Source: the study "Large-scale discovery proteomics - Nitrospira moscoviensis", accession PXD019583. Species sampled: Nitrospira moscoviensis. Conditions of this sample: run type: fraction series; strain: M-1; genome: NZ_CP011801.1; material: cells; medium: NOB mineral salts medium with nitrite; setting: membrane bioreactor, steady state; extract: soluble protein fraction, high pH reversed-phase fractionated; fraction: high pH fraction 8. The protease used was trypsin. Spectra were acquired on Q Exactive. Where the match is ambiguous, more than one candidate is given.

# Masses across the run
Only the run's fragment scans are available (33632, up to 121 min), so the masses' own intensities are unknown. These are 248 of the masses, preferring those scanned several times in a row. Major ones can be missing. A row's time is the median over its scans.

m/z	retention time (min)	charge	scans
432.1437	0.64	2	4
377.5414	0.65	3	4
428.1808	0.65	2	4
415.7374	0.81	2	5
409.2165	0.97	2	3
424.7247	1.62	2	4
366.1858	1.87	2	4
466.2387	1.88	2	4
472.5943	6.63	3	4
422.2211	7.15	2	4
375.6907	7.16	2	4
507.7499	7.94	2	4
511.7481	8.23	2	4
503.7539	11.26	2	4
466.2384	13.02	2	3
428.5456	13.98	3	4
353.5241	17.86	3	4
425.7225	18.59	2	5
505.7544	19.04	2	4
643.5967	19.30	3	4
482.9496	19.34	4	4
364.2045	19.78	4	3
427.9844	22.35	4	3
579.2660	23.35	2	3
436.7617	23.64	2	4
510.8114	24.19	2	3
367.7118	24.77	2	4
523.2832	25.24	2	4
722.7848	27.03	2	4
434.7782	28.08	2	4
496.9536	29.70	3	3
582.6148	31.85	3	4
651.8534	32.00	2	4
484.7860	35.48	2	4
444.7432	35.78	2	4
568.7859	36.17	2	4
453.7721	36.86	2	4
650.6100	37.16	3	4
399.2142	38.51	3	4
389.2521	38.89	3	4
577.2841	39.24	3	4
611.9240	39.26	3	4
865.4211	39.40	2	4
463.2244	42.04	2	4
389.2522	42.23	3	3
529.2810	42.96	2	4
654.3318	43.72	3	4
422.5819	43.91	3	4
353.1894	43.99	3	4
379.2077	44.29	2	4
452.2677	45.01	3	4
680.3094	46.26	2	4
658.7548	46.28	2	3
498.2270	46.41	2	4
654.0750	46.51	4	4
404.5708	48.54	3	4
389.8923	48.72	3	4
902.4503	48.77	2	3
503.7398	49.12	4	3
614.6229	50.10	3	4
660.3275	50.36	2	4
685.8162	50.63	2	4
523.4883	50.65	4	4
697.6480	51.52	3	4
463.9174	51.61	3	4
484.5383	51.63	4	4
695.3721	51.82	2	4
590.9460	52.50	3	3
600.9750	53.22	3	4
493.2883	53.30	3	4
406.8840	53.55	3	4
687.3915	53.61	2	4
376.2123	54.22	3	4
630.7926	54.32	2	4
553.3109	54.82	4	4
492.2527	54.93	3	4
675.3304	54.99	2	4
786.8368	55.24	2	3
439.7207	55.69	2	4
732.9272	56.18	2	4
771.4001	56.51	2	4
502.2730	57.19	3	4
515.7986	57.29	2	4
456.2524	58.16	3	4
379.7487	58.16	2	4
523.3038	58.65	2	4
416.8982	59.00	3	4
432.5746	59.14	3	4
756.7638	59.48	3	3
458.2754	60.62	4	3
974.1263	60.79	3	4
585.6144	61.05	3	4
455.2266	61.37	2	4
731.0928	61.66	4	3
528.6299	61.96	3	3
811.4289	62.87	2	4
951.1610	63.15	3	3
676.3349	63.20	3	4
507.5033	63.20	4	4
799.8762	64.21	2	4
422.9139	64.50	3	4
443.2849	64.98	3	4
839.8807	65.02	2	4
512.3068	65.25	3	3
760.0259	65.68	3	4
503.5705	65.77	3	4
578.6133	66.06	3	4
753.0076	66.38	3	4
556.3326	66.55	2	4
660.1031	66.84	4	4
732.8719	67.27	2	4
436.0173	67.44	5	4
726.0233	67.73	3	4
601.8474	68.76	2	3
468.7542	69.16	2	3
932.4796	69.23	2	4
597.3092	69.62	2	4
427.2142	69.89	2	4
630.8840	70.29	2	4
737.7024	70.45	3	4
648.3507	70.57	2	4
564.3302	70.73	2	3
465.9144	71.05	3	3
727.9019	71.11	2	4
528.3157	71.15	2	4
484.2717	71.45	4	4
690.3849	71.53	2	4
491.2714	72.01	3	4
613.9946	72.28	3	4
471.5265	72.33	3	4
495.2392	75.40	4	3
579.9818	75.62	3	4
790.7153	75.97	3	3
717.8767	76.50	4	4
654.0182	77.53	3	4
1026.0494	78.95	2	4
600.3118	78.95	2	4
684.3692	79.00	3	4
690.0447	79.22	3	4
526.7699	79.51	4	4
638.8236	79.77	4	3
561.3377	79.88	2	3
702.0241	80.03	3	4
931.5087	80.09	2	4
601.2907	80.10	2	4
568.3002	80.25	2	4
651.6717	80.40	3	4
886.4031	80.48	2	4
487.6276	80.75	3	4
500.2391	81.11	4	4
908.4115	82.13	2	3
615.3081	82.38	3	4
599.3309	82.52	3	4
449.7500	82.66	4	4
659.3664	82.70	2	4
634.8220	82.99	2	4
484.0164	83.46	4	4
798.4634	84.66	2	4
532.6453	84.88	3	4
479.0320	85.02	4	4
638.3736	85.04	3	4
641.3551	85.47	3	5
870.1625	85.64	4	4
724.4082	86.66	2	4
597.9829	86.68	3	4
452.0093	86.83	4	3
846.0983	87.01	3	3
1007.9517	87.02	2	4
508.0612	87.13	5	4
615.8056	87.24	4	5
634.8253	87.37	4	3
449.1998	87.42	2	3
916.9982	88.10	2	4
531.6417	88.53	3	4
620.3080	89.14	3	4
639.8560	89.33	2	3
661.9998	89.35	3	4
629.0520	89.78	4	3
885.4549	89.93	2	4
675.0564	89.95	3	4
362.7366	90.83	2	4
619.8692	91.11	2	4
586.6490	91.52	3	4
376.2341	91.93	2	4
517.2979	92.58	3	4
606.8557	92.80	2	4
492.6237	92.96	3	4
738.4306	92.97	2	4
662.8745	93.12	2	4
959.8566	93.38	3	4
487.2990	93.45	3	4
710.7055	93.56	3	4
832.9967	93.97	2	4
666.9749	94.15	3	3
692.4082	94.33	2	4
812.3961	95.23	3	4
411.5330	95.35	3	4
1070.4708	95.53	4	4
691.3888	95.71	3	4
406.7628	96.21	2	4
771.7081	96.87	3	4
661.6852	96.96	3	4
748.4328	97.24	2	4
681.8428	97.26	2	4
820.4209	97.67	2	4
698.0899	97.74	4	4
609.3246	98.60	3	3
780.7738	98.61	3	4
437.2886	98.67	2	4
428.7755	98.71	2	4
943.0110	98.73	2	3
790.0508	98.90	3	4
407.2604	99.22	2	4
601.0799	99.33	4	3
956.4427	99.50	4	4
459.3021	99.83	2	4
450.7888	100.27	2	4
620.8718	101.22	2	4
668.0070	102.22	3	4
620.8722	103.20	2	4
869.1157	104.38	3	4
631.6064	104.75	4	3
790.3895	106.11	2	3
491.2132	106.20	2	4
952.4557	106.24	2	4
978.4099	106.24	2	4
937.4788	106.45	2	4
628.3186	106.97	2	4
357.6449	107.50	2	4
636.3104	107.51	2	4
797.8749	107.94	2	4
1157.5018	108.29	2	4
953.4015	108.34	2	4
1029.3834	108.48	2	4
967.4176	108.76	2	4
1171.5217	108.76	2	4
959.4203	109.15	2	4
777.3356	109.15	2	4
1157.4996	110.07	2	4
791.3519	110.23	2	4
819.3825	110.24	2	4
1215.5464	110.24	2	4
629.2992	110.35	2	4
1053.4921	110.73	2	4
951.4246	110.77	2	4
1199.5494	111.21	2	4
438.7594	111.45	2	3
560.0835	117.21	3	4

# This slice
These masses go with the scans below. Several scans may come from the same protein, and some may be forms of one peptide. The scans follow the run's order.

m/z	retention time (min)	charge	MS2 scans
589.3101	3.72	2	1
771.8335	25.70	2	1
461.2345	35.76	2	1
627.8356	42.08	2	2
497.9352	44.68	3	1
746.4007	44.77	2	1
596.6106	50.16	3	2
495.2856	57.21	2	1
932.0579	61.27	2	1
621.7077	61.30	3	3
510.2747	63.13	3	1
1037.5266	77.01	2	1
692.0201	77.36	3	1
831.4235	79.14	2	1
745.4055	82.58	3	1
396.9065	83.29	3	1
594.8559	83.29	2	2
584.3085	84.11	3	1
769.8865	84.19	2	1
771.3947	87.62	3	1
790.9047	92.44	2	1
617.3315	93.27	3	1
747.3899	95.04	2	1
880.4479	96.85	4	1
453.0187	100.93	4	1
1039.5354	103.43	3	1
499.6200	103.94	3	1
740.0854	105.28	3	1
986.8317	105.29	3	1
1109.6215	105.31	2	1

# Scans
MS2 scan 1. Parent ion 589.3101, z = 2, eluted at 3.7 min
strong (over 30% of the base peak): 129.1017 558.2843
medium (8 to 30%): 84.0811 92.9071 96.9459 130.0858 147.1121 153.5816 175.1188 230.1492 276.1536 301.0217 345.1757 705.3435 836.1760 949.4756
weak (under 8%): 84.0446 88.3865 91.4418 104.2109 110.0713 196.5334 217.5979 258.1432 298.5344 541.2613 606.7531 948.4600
Peak annotations: y1 = 147.11, y2 = 276.15, y5 = 558.28, y6 = 705.34, y8 = 948.46, b2 = 230.15, b3 = 345.18, y1-H2O = 129.10, y1-NH3 = 130.09, y2-H2O = 258.14, y5-NH3 = 541.26, immonium E-H2O = 84.04, immonium K-NH3 = 84.08
First choice: TKDKFPANEK
Certainty: 99%
From: PilZ domain-containing protein (NITMOv2_4057, A0A0K2GHP2)

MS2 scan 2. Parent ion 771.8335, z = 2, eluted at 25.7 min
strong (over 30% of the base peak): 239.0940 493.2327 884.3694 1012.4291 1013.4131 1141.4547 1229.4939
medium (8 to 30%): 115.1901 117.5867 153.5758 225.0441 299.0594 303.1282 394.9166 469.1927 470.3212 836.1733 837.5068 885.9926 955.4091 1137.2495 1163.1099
Peak annotations: y5 = 493.23, y8 = 884.37, y9 = 955.41, y10 = 1012.43, y11 = 1141.45, internal TNS = 303.13
First choice: VTNSEGAEFDSSSGR
Certainty: 90%
From: Peptidase U62 (pmbA, A0A0K2GA68)

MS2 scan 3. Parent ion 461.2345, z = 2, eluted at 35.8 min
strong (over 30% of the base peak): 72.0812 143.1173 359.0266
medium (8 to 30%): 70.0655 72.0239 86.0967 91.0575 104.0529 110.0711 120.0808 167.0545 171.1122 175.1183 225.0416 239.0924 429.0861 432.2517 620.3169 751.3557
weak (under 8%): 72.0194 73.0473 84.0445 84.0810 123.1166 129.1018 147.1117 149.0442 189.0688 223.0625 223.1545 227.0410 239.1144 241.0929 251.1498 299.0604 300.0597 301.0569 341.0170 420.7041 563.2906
Peak annotations: y1 = 175.12, y4 = 432.25, y5 = 563.29, y6 = 620.32, y7 = 751.36, b2 = 171.11, a2 = 143.12, immonium V = 72.08, immonium L/I = 86.10, immonium M = 104.05
First choice: AVMGMGISR
Certainty: 99%
From: Cell division protein FtsZ (ftsZ, A0A0K2G883)

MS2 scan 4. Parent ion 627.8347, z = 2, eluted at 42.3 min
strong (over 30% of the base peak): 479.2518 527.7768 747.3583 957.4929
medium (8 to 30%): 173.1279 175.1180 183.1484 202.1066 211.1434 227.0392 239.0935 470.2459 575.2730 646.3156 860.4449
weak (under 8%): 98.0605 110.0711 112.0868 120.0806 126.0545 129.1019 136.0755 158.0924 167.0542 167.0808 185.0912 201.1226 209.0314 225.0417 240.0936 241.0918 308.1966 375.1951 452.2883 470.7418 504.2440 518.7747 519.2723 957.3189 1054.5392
Peak annotations: y1 = 175.12, y3 = 375.20, y4 = 504.24, y5 = 575.27, y6 = 646.32, y7 = 747.36, y8 = 860.44, y9 = 957.49, y9²⁺ = 479.25, y10 = 1054.54, y10²⁺ = 527.78, b2 = 201.12, y1-NH3 = 158.09, y9-H2O²⁺ = 470.25, y9-NH3²⁺ = 470.74, y10-H2O²⁺ = 518.77, y10-NH3²⁺ = 519.27, a2 = 173.13, internal SP-H2O = 167.08, internal PL-CO = 183.15, internal SP = 185.09, internal PL = 211.14, internal PPL = 308.20, immonium R-NH3 = 112.09
First choice: LSPPLTAAEAER
Certainty: 99%
From: PIN domain-containing protein (NITMOv2_3055, A0A0K2GF36)

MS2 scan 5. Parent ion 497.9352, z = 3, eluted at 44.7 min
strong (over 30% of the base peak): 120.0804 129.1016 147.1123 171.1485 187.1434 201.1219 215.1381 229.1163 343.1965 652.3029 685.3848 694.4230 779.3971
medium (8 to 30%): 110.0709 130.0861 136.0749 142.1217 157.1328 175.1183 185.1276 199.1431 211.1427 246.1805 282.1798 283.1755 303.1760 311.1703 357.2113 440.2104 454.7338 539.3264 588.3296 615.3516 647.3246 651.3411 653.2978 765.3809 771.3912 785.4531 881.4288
Peak annotations: y1 = 147.11, y7 = 771.39, y8²⁺ = 454.73, y12²⁺ = 647.32, b2 = 199.14, y1-H2O = 129.10, y1-NH3 = 130.09, a2 = 171.15, immonium H = 110.07, immonium F = 120.08, immonium Y = 136.07
First choice: VVLANSHGFIGSYK
Certainty: 90%
From: Peptidase U62 (pmbA, A0A0K2GA68)

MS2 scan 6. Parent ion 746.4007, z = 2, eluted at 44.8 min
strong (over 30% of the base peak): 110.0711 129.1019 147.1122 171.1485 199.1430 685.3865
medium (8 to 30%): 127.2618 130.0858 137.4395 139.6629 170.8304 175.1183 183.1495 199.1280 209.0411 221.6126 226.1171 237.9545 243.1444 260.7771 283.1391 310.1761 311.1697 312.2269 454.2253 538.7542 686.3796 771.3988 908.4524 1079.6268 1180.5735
Same neutral mass as scan 5, at another charge and at about the same time. Recurring here: that scan's b2, y1 and y7.
Peak annotations: y1 = 147.11, y2 = 310.18, y4 = 454.23, y7 = 771.40, y8 = 908.45, y11 = 1180.57, b2 = 199.14, b3 = 312.23, y1-H2O = 129.10, y1-NH3 = 130.09, a2 = 171.15, immonium H = 110.07
First choice: VVLANSHGFIGSYK
Certainty: 99%
From: Peptidase U62 (pmbA, A0A0K2GA68)

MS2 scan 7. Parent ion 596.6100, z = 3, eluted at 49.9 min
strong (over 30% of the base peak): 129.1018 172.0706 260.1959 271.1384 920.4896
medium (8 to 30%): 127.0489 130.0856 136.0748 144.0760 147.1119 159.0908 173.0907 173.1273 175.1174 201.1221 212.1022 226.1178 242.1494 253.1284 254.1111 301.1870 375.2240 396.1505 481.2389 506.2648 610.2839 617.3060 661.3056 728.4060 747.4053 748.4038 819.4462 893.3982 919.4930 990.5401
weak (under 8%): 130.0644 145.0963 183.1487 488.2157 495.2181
Peak annotations: y2 = 253.13, y5 = 610.28, b4 = 481.24, b8 = 893.40, immonium W = 159.09
First choice: LEHTPEGEVWVEEHP
Certainty: 90%
From: Molybdopterin synthase catalytic subunit (NITMOv2_1438, A0A0K2GA93)
Apparently also in the isolation window: NGVTALQMDIK [z=2] - y1 = 147.11, b2 = 172.07, y2 = 260.20, b3 = 271.14, y3 = 375.22, y4 = 506.26, y6 = 747.41, y8 = 919.49

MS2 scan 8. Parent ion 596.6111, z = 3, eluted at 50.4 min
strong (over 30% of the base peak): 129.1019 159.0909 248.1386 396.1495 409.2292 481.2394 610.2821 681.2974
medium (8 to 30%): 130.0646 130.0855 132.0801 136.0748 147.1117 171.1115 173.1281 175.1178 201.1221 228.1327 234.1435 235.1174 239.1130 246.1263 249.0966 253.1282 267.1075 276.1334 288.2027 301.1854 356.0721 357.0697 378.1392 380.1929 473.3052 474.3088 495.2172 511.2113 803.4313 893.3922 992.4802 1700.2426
Same precursor as scan 7 and at about the same time. Recurring here: that scan's b4, b8, y2 and y5.
Peak annotations: y2 = 253.13, y4 = 511.21, y5 = 610.28, b3 = 380.19, b4 = 481.24, b8 = 893.39, b9 = 992.48, y2-H2O = 235.12, internal EEH-H2O = 378.14, internal EEH = 396.15, internal VEEH = 495.22, immonium W = 159.09
First choice: LEHTPEGEVWVEEHP
Certainty: 99%
From: Molybdopterin synthase catalytic subunit (NITMOv2_1438, A0A0K2GA93)

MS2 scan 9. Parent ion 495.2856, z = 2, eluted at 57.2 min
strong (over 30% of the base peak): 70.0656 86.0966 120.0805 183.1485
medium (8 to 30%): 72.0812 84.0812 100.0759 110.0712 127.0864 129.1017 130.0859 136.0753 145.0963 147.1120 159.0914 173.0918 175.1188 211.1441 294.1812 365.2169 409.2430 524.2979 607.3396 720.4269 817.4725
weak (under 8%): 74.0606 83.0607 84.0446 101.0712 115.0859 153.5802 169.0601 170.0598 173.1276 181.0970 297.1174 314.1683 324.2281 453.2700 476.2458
Peak annotations: y1 = 147.11, y2 = 294.18, y3 = 365.22, y5 = 607.34, y6 = 720.43, y7 = 817.47, y7²⁺ = 409.24, b2 = 173.09, y1-H2O = 129.10, y1-NH3 = 130.09, y4-H2O = 476.25, a2 = 145.10, internal PL-CO = 183.15, internal PL = 211.14, internal LEA = 314.17, internal PLL = 324.23, internal PLLE = 453.27, immonium P = 70.07, immonium T = 74.06, immonium E-H2O = 84.04, immonium K-NH3 = 84.08, immonium L/I = 86.10, immonium F = 120.08
First choice: ATPLLEAFK
Certainty: 99%
From: Cell division protein FtsZ (ftsZ, A0A0K2G883)

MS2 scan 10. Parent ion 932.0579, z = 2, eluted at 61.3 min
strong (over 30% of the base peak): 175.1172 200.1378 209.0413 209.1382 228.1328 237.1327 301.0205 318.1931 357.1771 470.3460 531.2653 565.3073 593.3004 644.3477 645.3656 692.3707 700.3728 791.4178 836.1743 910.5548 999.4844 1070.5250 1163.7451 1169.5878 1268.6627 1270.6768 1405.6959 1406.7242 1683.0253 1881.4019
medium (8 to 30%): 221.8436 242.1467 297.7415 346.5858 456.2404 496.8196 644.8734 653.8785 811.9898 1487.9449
Peak annotations: y1 = 175.12, y11 = 1163.75, b2 = 242.15, b7 = 700.37, b13²⁺ = 653.88, b13-H2O²⁺ = 644.87, b13-NH3²⁺ = 645.37
First choice: IQSSGARPPIVVTLAVVR
Certainty: 60%
From: PilZ domain-containing protein (NITMOv2_1315, A0A0K2G9W6), if the peptide is right

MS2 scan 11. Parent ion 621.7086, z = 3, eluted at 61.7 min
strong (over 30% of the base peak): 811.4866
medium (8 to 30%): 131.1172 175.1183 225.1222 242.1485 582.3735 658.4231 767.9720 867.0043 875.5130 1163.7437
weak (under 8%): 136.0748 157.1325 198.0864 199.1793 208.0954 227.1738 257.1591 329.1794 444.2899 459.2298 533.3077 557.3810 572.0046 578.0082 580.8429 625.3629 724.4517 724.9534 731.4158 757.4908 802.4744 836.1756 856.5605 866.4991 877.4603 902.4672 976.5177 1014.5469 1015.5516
Peak annotations: y1 = 175.12, y4 = 444.29, y5 = 557.38, y6 = 658.42, y7 = 757.49, y8 = 856.56, y11 = 1163.74, y11²⁺ = 582.37, y14²⁺ = 724.45, y15²⁺ = 767.97, y16²⁺ = 811.49, y17²⁺ = 875.51, b2 = 242.15, b3 = 329.18, y2-NH3 = 257.16, y16-H2O²⁺ = 802.47, y17-H2O²⁺ = 866.50, y17-NH3²⁺ = 867.00, b2-NH3 = 225.12, b9-NH3 = 877.46, y14²⁺ M+1 = 724.95
First choice: IQSSGARPPIVVTLAVVR
Certainty: 99%
From: PilZ domain-containing protein (NITMOv2_1315, A0A0K2G9W6)

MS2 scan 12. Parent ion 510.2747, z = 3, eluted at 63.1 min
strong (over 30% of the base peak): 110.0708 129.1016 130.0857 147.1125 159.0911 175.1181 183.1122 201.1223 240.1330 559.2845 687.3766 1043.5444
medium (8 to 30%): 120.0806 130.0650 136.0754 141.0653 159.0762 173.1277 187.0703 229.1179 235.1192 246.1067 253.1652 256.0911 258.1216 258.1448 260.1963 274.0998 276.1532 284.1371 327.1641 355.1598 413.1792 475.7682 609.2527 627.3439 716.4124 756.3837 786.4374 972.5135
Peak annotations: y1 = 147.11, y2 = 276.15, y4 = 559.28, y5 = 687.38, y6 = 786.44, y7 = 972.51, y8 = 1043.54, b2 = 229.12, b11²⁺ = 627.34, y1-H2O = 129.10, y1-NH3 = 130.09, y2-NH3²⁺ = 130.07, a2 = 201.12, a3 = 258.14, internal DGT-H2O = 256.09, internal DGT = 274.10, internal PWE = 413.18, immonium W = 159.09
First choice: LDGTVAWVKPWEK
Certainty: 99%
From: PilZ domain-containing protein (NITMOv2_4057, A0A0K2GHP2)

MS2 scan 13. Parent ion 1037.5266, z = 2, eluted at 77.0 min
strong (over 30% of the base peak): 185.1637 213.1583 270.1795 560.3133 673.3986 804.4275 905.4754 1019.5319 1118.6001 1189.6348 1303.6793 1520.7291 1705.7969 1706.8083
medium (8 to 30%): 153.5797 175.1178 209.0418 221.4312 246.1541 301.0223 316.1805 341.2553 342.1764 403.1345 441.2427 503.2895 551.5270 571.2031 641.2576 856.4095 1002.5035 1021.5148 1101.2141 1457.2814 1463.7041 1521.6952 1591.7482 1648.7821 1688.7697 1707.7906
Peak annotations: y1 = 175.12, y2 = 246.15, y5 = 503.29, y6 = 560.31, y7 = 673.40, y8 = 804.43, y9 = 905.48, y10 = 1019.53, y11 = 1118.60, y12 = 1189.63, y13 = 1303.68, y14 = 1463.70, y15 = 1520.73, y16 = 1591.75, y17 = 1648.78, y18 = 1705.80, b2 = 213.16, b3 = 270.18, y10-NH3 = 1002.50, y18-NH3 = 1688.77, a2 = 185.16, internal AGC(cam)N = 403.13, y18 M+1 = 1706.81
First choice: VIGVGGAGC(cam)NAVNTMIGSGLAR
Certainty: 99%
From: Cell division protein FtsZ (ftsZ, A0A0K2G883)

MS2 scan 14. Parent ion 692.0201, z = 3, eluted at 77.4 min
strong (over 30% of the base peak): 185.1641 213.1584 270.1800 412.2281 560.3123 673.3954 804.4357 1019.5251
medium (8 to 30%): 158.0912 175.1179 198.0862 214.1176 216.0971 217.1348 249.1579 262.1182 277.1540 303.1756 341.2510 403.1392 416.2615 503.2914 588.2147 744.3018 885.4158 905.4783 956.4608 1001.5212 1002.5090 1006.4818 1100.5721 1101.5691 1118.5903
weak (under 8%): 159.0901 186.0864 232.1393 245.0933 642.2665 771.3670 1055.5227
Same neutral mass as scan 13, in a different charge state and at about the same time. Shared peaks include scan 13's y1, y5, y6, y7, y8, y9, y10 and y11.
Peak annotations: y1 = 175.12, y4 = 416.26, y5 = 503.29, y6 = 560.31, y7 = 673.40, y8 = 804.44, y9 = 905.48, y10 = 1019.53, y11 = 1118.59, b2 = 213.16, b3 = 270.18, b10 = 885.42, b11 = 956.46, b12 = 1055.52, y1-NH3 = 158.09, y10-H2O = 1001.52, y11-H2O = 1100.57, y11-NH3 = 1101.57, a2 = 185.16, internal NA = 186.09, internal NT-H2O = 198.09, internal VN = 214.12, internal NT = 216.10, internal AGC(cam)N = 403.14
First choice: VIGVGGAGC(cam)NAVNTMIGSGLAR
Certainty: 99%
From: Cell division protein FtsZ (ftsZ, A0A0K2G883)

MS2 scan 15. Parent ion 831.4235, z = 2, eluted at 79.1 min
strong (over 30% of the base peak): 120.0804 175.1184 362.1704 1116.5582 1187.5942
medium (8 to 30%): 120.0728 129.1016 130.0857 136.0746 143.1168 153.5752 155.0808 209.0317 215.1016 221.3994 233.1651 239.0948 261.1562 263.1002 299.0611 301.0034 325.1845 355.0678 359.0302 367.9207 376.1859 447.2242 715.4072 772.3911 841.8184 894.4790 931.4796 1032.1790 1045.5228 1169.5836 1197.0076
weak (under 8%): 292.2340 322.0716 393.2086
Peak annotations: y1 = 175.12, y6 = 715.41, y8 = 931.48, y9 = 1045.52, y10 = 1116.56, y11 = 1187.59, b2 = 215.10, b3 = 362.17, y11-H2O = 1169.58, internal FI-CO = 233.17, internal FI = 261.16, internal DF = 263.10, internal DFI = 376.19, internal DFIA = 447.22, immonium F = 120.08
First choice: VDFIAANTDLQALDR
Certainty: 99%
From: Cell division protein FtsZ (ftsZ, A0A0K2G883)

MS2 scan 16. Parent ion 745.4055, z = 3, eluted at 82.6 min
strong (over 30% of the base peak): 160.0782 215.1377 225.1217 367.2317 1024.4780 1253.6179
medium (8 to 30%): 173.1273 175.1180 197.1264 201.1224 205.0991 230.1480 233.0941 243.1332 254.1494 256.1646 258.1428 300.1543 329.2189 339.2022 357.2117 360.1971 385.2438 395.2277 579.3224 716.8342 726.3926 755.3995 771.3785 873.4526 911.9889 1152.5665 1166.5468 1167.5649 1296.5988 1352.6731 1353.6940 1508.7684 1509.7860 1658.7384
Peak annotations: y1 = 175.12, y3 = 360.20, y8 = 1024.48, y9 = 1152.57, y10 = 1253.62, y11 = 1352.67, y12²⁺ = 726.39, y13 = 1508.77, b2 = 243.13, b3 = 300.15, b2-H2O = 225.12, b4-H2O = 395.23, a2 = 215.14, internal TV-CO = 173.13, internal TV = 201.12, internal TK = 230.15, internal VGV = 256.16, internal TVG = 258.14, internal VTK = 329.22, internal TVGV = 357.21, internal GILT = 385.24
First choice: ELGILTVGVVTKPFQYEGQR
Certainty: 99%
From: Cell division protein FtsZ (ftsZ, A0A0K2G883)

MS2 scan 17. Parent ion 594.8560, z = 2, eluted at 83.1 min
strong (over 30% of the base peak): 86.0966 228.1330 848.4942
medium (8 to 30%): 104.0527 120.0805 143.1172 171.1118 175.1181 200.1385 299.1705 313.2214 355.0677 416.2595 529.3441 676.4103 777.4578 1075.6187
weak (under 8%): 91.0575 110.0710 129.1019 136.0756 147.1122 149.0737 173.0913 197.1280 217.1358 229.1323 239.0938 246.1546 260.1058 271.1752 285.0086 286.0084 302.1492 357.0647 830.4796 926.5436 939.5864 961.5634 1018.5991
Peak annotations: y1 = 175.12, y2 = 246.15, y4 = 416.26, y5 = 529.34, y6 = 676.41, y7 = 777.46, y8 = 848.49, y10 = 1018.60, y11 = 1075.62, b2 = 171.11, b3 = 228.13, b9 = 830.48, a2 = 143.12, a3 = 200.14, internal AT = 173.09, internal GGIA = 299.17, immonium L/I = 86.10, immonium F = 120.08
First choice: IGGIATFLGIAR
Certainty: 99%
From: Molybdopterin synthase catalytic subunit (NITMOv2_1438, A0A0K2GA93)

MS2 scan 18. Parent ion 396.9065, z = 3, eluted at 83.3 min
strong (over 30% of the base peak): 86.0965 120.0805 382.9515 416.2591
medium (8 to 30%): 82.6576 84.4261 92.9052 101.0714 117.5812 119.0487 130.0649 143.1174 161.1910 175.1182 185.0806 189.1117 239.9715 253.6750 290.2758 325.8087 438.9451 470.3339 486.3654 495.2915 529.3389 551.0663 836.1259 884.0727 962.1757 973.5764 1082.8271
The same neutral mass as scan 17, in a different charge state and at about the same time. Shared peaks include scan 17's y1, y4 and y5.
Peak annotations: y1 = 175.12, y4 = 416.26, y5 = 529.34, b6-H2O = 495.29, a2 = 143.12, immonium L/I = 86.10, immonium F = 120.08
First choice: IGGIATFLGIAR
Certainty: 90%
From: Molybdopterin synthase catalytic subunit (NITMOv2_1438, A0A0K2GA93)

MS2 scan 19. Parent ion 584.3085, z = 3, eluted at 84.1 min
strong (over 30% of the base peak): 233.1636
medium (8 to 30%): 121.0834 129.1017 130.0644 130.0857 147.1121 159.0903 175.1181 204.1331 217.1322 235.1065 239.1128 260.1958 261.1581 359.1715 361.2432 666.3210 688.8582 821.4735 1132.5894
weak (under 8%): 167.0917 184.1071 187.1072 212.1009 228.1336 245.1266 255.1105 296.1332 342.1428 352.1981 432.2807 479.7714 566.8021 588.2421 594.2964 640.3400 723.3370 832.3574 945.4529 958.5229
Peak annotations: y1 = 147.11, y2 = 260.20, y3 = 361.24, y4 = 432.28, y7 = 821.47, y8 = 958.52, y8²⁺ = 479.77, y10 = 1132.59, y10²⁺ = 566.80, y11²⁺ = 640.34, y12²⁺ = 688.86, b2 = 261.16, y1-H2O = 129.10, y1-NH3 = 130.09, a2 = 233.16, internal NP-CO = 184.11, internal NP = 212.10, internal PF-CO = 217.13, internal IN = 228.13, internal FS = 235.11, internal PF = 245.13, internal NPF = 359.17
First choice: FINPFSSHFEIATLK
Certainty: 99%
From: PIN domain-containing protein (NITMOv2_3055, A0A0K2GF36)

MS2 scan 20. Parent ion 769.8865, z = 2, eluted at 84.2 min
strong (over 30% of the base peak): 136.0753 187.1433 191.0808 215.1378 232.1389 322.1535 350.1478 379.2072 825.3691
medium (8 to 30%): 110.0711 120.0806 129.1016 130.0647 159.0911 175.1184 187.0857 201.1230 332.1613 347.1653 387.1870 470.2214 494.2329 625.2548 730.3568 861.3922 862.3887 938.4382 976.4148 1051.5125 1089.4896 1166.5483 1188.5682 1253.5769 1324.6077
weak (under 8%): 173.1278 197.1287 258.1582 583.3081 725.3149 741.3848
Peak annotations: y1 = 175.12, y2 = 232.14, y3 = 347.17, y5 = 625.25, y7 = 825.37, b2 = 215.14, b2-H2O = 197.13, b5-H2O = 470.22, b6-H2O = 583.31, a2 = 187.14, internal TV-CO = 173.13, internal TV = 201.12, internal IASD = 387.19, immonium Y = 136.08
First choice: TIASDLITVYDDGR
Certainty: 99%
From: Peptidase U62 (pmbA, A0A0K2GA68)

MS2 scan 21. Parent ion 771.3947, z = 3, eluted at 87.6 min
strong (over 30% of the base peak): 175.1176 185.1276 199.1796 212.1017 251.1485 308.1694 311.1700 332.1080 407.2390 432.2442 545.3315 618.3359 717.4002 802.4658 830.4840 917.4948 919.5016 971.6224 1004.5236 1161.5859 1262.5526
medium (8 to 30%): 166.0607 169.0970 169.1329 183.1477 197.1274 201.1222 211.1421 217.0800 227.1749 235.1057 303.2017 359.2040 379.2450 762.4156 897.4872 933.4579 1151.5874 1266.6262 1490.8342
Peak annotations: y3 = 303.20, y4 = 432.24, y5 = 545.33, y8 = 802.47, y9 = 917.49, y10 = 1004.52, y11 = 1151.59, y12 = 1266.63, b2 = 251.15, b3 = 308.17, b4 = 407.24, b6 = 618.34, b7 = 717.40, b7²⁺ = 359.20, b8 = 830.48, b11 = 1161.59, a4 = 379.25, internal VP-CO = 169.13, internal VP = 197.13, internal LL-CO = 199.18, internal LS = 201.12, internal PN = 212.10, internal SE = 217.08, internal LL = 227.17, internal FS = 235.11, internal VPN = 311.17, internal SED = 332.11
First choice: IHGVPNVLSEDFSDGSLLEGVK
Certainty: 99%
From: PIN domain-containing protein (NITMOv2_3055, A0A0K2GF36)

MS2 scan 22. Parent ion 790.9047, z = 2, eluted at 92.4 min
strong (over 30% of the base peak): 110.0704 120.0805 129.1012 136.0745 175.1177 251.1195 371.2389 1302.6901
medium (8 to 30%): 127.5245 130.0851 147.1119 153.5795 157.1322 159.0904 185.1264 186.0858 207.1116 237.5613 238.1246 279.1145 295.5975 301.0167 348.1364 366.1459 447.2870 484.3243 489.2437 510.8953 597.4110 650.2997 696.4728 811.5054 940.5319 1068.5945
Peak annotations: y1 = 175.12, y3 = 371.24, y4 = 484.32, y5 = 597.41, y6 = 696.47, y7 = 811.51, y8 = 940.53, y9 = 1068.59, y11 = 1302.69, b2 = 279.11, b3 = 366.15, b3-H2O = 348.14, a2 = 251.12, immonium F = 120.08
First choice: MFSFQEDVLLPVR
Certainty: 99%
From: Cell division protein FtsZ (ftsZ, A0A0K2G883)

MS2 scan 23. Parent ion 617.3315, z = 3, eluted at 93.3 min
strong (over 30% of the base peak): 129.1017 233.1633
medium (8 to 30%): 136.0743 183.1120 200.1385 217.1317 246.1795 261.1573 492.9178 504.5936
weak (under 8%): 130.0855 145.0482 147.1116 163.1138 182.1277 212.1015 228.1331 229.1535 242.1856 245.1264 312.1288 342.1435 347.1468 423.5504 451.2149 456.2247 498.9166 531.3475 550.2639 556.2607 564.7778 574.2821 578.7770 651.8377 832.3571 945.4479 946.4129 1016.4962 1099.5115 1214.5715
Against scan 19, the neutral mass is about 99.07 Da heavier. The peaks in common include that scan's b2. Shifted by that mass: scan 19's y1 to 246.18 (y2 here), y4 to 531.35 (y5 here).
Peak annotations: y2 = 246.18, y5 = 531.35, b2 = 261.16, y2-NH3 = 229.15, a2 = 233.16, internal SSH = 312.13
First choice: FINPFSSHFEIATLKV
Certainty: 60%
From: PIN domain-containing protein (NITMOv2_3055, A0A0K2GF36), if the peptide is right

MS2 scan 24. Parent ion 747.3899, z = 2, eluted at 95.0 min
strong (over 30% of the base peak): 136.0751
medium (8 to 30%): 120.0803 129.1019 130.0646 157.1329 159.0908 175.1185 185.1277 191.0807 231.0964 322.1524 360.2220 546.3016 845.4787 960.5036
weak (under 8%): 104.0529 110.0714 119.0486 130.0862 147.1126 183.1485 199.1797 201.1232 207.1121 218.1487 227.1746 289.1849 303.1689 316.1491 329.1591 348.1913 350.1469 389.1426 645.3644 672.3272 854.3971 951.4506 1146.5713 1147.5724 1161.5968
Peak annotations: y1 = 147.11, y2 = 218.15, y3 = 289.18, y4 = 360.22, y5 = 546.30, y6 = 645.36, y8 = 845.48, y9 = 960.50, y10 = 1146.57, b2 = 185.13, b3 = 348.19, y1-H2O = 129.10, y1-NH3 = 130.09, y2-NH3 = 201.12, a2 = 157.13, internal DSL = 316.15, internal YW-CO = 322.15, internal WAA = 329.16, internal YW = 350.15, internal WDS = 389.14, immonium Y = 136.08, immonium W = 159.09, y10 M+1 = 1147.57
First choice: LAYWDSLVWAAAK
Certainty: 99%
From: PIN domain-containing protein (NITMOv2_3055, A0A0K2GF36)

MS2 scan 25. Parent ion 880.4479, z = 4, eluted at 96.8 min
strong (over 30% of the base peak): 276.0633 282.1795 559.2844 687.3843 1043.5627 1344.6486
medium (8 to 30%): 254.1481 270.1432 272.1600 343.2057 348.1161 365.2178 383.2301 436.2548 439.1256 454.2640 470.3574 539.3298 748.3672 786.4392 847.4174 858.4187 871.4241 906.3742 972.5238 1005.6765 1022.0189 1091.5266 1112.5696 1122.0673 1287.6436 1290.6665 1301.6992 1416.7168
Peak annotations: y4 = 559.28, y5 = 687.38, y6 = 786.44, y7 = 972.52, y8 = 1043.56, y19-H2O²⁺ = 1112.57, b3-H2O = 282.18, internal SLA-H2O = 254.15, internal SLA = 272.16
First choice: VTVSLAFLDSDQAEQQEKLDGTVAWVKPWEK picked at isotope +1
Certainty: 15%
Not ruled out: VTVSLAFLDSDQAEQ(deam)QEKLDGTVAWVKPWEK (10%); VTVSLAFLDSDQAEQQ(deam)EKLDGTVAWVKPWEK (10%)
From: PilZ domain-containing protein (NITMOv2_4057, A0A0K2GHP2), if the peptide is right

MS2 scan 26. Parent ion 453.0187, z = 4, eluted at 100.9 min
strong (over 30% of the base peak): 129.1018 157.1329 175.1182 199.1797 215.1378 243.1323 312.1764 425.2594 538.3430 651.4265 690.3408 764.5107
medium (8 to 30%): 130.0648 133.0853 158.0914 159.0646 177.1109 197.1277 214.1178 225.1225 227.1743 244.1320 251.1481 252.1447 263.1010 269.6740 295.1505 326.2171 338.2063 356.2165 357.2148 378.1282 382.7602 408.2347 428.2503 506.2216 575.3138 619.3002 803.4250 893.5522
Peak annotations: y1 = 175.12, y2 = 312.18, y3 = 425.26, y4 = 538.34, y4²⁺ = 269.67, y5 = 651.43, y5²⁺ = 326.22, y6 = 764.51, y6²⁺ = 382.76, y7 = 893.55, b4 = 428.25, b5 = 575.31, b6 = 690.34, b7 = 803.43, y1-NH3 = 158.09, y2-NH3 = 295.15, y3-NH3 = 408.23, a2 = 157.13, internal IL-CO = 199.18, internal LE-CO = 215.14, internal LE-H2O = 225.12, internal IL = 227.17, internal LE = 243.13, internal IH = 251.15, internal DF = 263.10, internal ILE-H2O = 338.21, internal ILE = 356.22, internal DFD = 378.13, internal KDFD = 506.22
First choice: ALKDFDILELLIIHR
Certainty: 99%
From: Molybdopterin synthase catalytic subunit (NITMOv2_1438, A0A0K2GA93)

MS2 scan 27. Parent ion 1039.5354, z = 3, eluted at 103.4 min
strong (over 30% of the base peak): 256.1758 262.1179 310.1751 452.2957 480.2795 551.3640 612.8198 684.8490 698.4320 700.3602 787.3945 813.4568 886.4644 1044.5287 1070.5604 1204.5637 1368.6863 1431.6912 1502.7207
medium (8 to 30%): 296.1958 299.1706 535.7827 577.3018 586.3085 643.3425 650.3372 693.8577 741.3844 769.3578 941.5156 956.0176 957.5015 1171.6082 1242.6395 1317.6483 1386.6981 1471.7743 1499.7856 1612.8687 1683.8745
Peak annotations: y2 = 310.18, y4 = 480.28, y5 = 643.34, y6 = 700.36, y7 = 787.39, y8 = 886.46, y9 = 957.50, y10 = 1044.53, y11 = 1204.56, y12 = 1317.65, y13 = 1431.69, y14 = 1502.72, b2 = 256.18, b4 = 452.30, b5 = 551.36, b6 = 698.43, b7 = 813.46, b8 = 941.52, b9 = 1070.56, b9²⁺ = 535.78, b10 = 1171.61, b10²⁺ = 586.31, b11 = 1242.64, b12²⁺ = 650.34, b13 = 1386.70, b13²⁺ = 693.86, b14 = 1499.79, b15 = 1612.87, b18²⁺ = 956.02, b10-H2O²⁺ = 577.30, b11-H2O²⁺ = 612.82, b13-H2O = 1368.69, b13-H2O²⁺ = 684.85, b14-H2O²⁺ = 741.38, internal VPV = 296.20, internal LAN = 299.17
First choice: RVPVVFDQETAGSLLANLC(cam)SAVSGYGLYK picked at isotope +2
Certainty: 99%
From: Peptidase U62 (pmbA, A0A0K2GA68)

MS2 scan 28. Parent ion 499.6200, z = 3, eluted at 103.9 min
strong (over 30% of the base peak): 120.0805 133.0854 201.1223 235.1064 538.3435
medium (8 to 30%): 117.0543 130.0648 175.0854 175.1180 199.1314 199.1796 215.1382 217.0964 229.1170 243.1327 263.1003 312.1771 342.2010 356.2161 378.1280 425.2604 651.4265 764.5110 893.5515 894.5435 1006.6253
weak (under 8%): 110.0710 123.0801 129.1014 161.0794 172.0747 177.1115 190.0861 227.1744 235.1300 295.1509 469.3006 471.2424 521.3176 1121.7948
Against scan 26, the neutral mass is about 312.21 Da lighter. The peaks in common include that scan's y1, y2, y3, y4, y5, y6 and y7. Moved by the same mass: scan 26's b5 to 263.10 (b2 here), b6 to 378.13 (b3 here).
Peak annotations: y1 = 175.12, y2 = 312.18, y3 = 425.26, y4 = 538.34, y5 = 651.43, y6 = 764.51, y7 = 893.55, b2 = 263.10, b3 = 378.13, y2-NH3 = 295.15, y4-NH3 = 521.32, a2 = 235.11, internal IL-CO = 199.18, internal DI-CO = 201.12, internal LE-CO = 215.14, internal IL = 227.17, internal DI = 229.12, internal LE = 243.13, internal DIL = 342.20, internal ILE = 356.22, internal ILEL = 469.30, internal DILE = 471.24, immonium H = 110.07, immonium F = 120.08
First choice: DFDILELLIIHR
Certainty: 99%
From: Molybdopterin synthase catalytic subunit (NITMOv2_1438, A0A0K2GA93)

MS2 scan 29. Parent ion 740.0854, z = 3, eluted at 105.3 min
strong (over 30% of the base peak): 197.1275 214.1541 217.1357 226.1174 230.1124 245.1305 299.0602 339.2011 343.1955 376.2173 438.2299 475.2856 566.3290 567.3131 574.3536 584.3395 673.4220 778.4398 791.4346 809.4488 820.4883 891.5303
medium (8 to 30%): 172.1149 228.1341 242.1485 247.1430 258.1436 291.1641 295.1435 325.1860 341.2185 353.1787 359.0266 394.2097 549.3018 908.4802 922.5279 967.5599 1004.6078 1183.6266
Peak annotations: y3 = 376.22, y4 = 475.29, y5 = 574.35, y6 = 673.42, y7 = 820.49, y8 = 967.56, y10 = 1183.63, b2 = 242.15, b6 = 584.34, b8 = 809.45, b9 = 922.53, y2-NH3 = 258.14, b4-NH3 = 353.18, b6-H2O = 566.33, b6-NH3 = 567.31, b8-H2O = 791.43, a2 = 214.15, internal PQ = 226.12, internal TQ = 230.11, internal FV = 247.14, internal FF = 295.14, internal PQI = 339.20, internal GALT = 343.20, internal FFV = 394.21
First choice: QIGALTPQILSEFFVVVTQK
Certainty: 99%
From: PIN domain-containing protein (NITMOv2_3055, A0A0K2GF36)

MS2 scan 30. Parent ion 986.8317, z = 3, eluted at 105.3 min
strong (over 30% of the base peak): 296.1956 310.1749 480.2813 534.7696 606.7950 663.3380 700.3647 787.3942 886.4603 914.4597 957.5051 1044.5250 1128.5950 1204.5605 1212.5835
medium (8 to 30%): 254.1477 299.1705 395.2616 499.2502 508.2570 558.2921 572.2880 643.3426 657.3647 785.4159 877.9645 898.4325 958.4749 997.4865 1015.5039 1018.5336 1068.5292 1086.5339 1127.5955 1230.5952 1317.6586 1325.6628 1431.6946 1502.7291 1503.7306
Peak annotations: y2 = 310.17, y4 = 480.28, y5 = 643.34, y6 = 700.36, y7 = 787.39, y8 = 886.46, y9 = 957.51, y10 = 1044.53, y11 = 1204.56, y12 = 1317.66, y13 = 1431.69, y14 = 1502.73, b3 = 296.20, b4 = 395.26, b6 = 657.36, b7 = 785.42, b8 = 914.46, b9 = 1015.50, b10 = 1086.53, b12 = 1230.60, b9-H2O = 997.49, b10-H2O = 1068.53, b12-H2O = 1212.58, b13-H2O = 1325.66, internal LAN = 299.17, internal PVVFD = 558.29, y14 M+1 = 1503.73
First choice: VPVVFDQETAGSLLANLC(cam)SAVSGYGLYK
Certainty: 98%
From: Peptidase U62 (pmbA, A0A0K2GA68)

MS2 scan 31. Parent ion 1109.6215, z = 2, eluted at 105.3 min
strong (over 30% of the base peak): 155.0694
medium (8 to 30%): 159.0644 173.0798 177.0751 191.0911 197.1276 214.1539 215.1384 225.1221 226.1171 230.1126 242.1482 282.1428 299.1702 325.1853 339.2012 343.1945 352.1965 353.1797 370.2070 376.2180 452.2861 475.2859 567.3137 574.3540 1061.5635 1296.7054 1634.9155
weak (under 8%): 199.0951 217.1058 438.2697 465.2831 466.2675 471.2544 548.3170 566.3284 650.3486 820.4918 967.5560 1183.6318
Same neutral mass as scan 29, in a different charge state and at about the same time. The peaks in common include scan 29's b2, y3, y4, y5, y7, y8 and y10.
Peak annotations: y3 = 376.22, y4 = 475.29, y5 = 574.35, y7 = 820.49, y8 = 967.56, y10 = 1183.63, y11 = 1296.71, y14 = 1634.92, b2 = 242.15, b3 = 299.17, b4 = 370.21, b2-NH3 = 225.12, b3-NH3 = 282.14, b4-H2O = 352.20, b4-NH3 = 353.18, b5-H2O = 465.28, b5-NH3 = 466.27, b6-H2O = 566.33, b6-NH3 = 567.31, a2 = 214.15, internal LT-H2O = 197.13, internal LT = 215.14, internal PQ = 226.12, internal TQ = 230.11, internal PQI = 339.20, internal GALT = 343.19, internal PQIL = 452.29
First choice: QIGALTPQILSEFFVVVTQK
Certainty: 99%
From: PIN domain-containing protein (NITMOv2_3055, A0A0K2GF36)

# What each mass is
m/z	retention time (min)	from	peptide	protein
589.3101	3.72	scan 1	TKDKFPANEK	PilZ domain-containing protein (A0A0K2GHP2)
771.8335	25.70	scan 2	VTNSEGAEFDSSSGR	pmbA
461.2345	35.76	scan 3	AVMGMGISR	ftsZ
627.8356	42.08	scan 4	LSPPLTAAEAER	PIN domain-containing protein (A0A0K2GF36)
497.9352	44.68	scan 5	VVLANSHGFIGSYK	pmbA
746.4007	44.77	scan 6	VVLANSHGFIGSYK	pmbA
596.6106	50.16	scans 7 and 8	LEHTPEGEVWVEEHP	Molybdopterin synthase catalytic subunit (A0A0K2GA93)
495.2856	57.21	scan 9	ATPLLEAFK	ftsZ
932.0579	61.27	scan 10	IQSSGARPPIVVTLAVVR (uncertain)	PilZ domain-containing protein (A0A0K2G9W6), if the peptide is right
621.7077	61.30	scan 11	IQSSGARPPIVVTLAVVR	PilZ domain-containing protein (A0A0K2G9W6)
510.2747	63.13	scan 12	LDGTVAWVKPWEK	PilZ domain-containing protein (A0A0K2GHP2)
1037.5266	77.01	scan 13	VIGVGGAGC(cam)NAVNTMIGSGLAR	ftsZ
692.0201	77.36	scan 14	VIGVGGAGC(cam)NAVNTMIGSGLAR	ftsZ
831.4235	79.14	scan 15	VDFIAANTDLQALDR	ftsZ
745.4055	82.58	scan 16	ELGILTVGVVTKPFQYEGQR	ftsZ
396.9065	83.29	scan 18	IGGIATFLGIAR	Molybdopterin synthase catalytic subunit (A0A0K2GA93)
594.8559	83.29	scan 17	IGGIATFLGIAR	Molybdopterin synthase catalytic subunit (A0A0K2GA93)
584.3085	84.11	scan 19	FINPFSSHFEIATLK	PIN domain-containing protein (A0A0K2GF36)
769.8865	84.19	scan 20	TIASDLITVYDDGR	pmbA
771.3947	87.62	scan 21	IHGVPNVLSEDFSDGSLLEGVK	PIN domain-containing protein (A0A0K2GF36)
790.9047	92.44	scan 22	MFSFQEDVLLPVR	ftsZ
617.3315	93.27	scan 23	FINPFSSHFEIATLKV (uncertain)	PIN domain-containing protein (A0A0K2GF36), if the peptide is right
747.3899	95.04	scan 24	LAYWDSLVWAAAK	PIN domain-containing protein (A0A0K2GF36)
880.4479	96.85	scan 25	VTVSLAFLDSDQAEQQEKLDGTVAWVKPWEK picked at isotope +1 (only a guess)	PilZ domain-containing protein (A0A0K2GHP2), if the peptide is right
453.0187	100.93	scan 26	ALKDFDILELLIIHR	Molybdopterin synthase catalytic subunit (A0A0K2GA93)
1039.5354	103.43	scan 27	RVPVVFDQETAGSLLANLC(cam)SAVSGYGLYK picked at isotope +2	pmbA
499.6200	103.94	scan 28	DFDILELLIIHR	Molybdopterin synthase catalytic subunit (A0A0K2GA93)
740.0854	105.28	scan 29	QIGALTPQILSEFFVVVTQK	PIN domain-containing protein (A0A0K2GF36)
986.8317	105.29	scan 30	VPVVFDQETAGSLLANLC(cam)SAVSGYGLYK	pmbA
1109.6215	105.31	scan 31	QIGALTPQILSEFFVVVTQK	PIN domain-containing protein (A0A0K2GF36)

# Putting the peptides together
- Scans 1 and 12: 2 peptides of PilZ domain-containing protein (NITMOv2_4057, A0A0K2GHP2). These scans cover residues 56-65 and 84-96 of its 128 residues. Scan 25 may belong here too.
- Scans 2, 5, 6, 20, 27 and 30: 5 peptides of Peptidase U62 (pmbA, A0A0K2GA68). These scans cover residues 155-183, 245-273 and 285-298 of its 461 residues.
- Scans 3, 9, 13, 14, 15, 16 and 22: 6 peptides of Cell division protein FtsZ (ftsZ, A0A0K2G883). These scans cover residues 1-13, 16-52, 123-142, 176-184 and 224-232 of its 399 residues.
- Scans 4, 19, 21, 24, 29 and 31: 5 peptides of PIN domain-containing protein (NITMOv2_3055, A0A0K2GF36). These scans cover residues 40-71 and 102-151 of its 152 residues. Scan 23 may belong here too.
- Scans 7, 8, 17, 18, 26 and 28: 4 peptides of Molybdopterin synthase catalytic subunit (NITMOv2_1438, A0A0K2GA93). These scans cover residues 145-156, 187-201 and 244-258 of its 258 residues.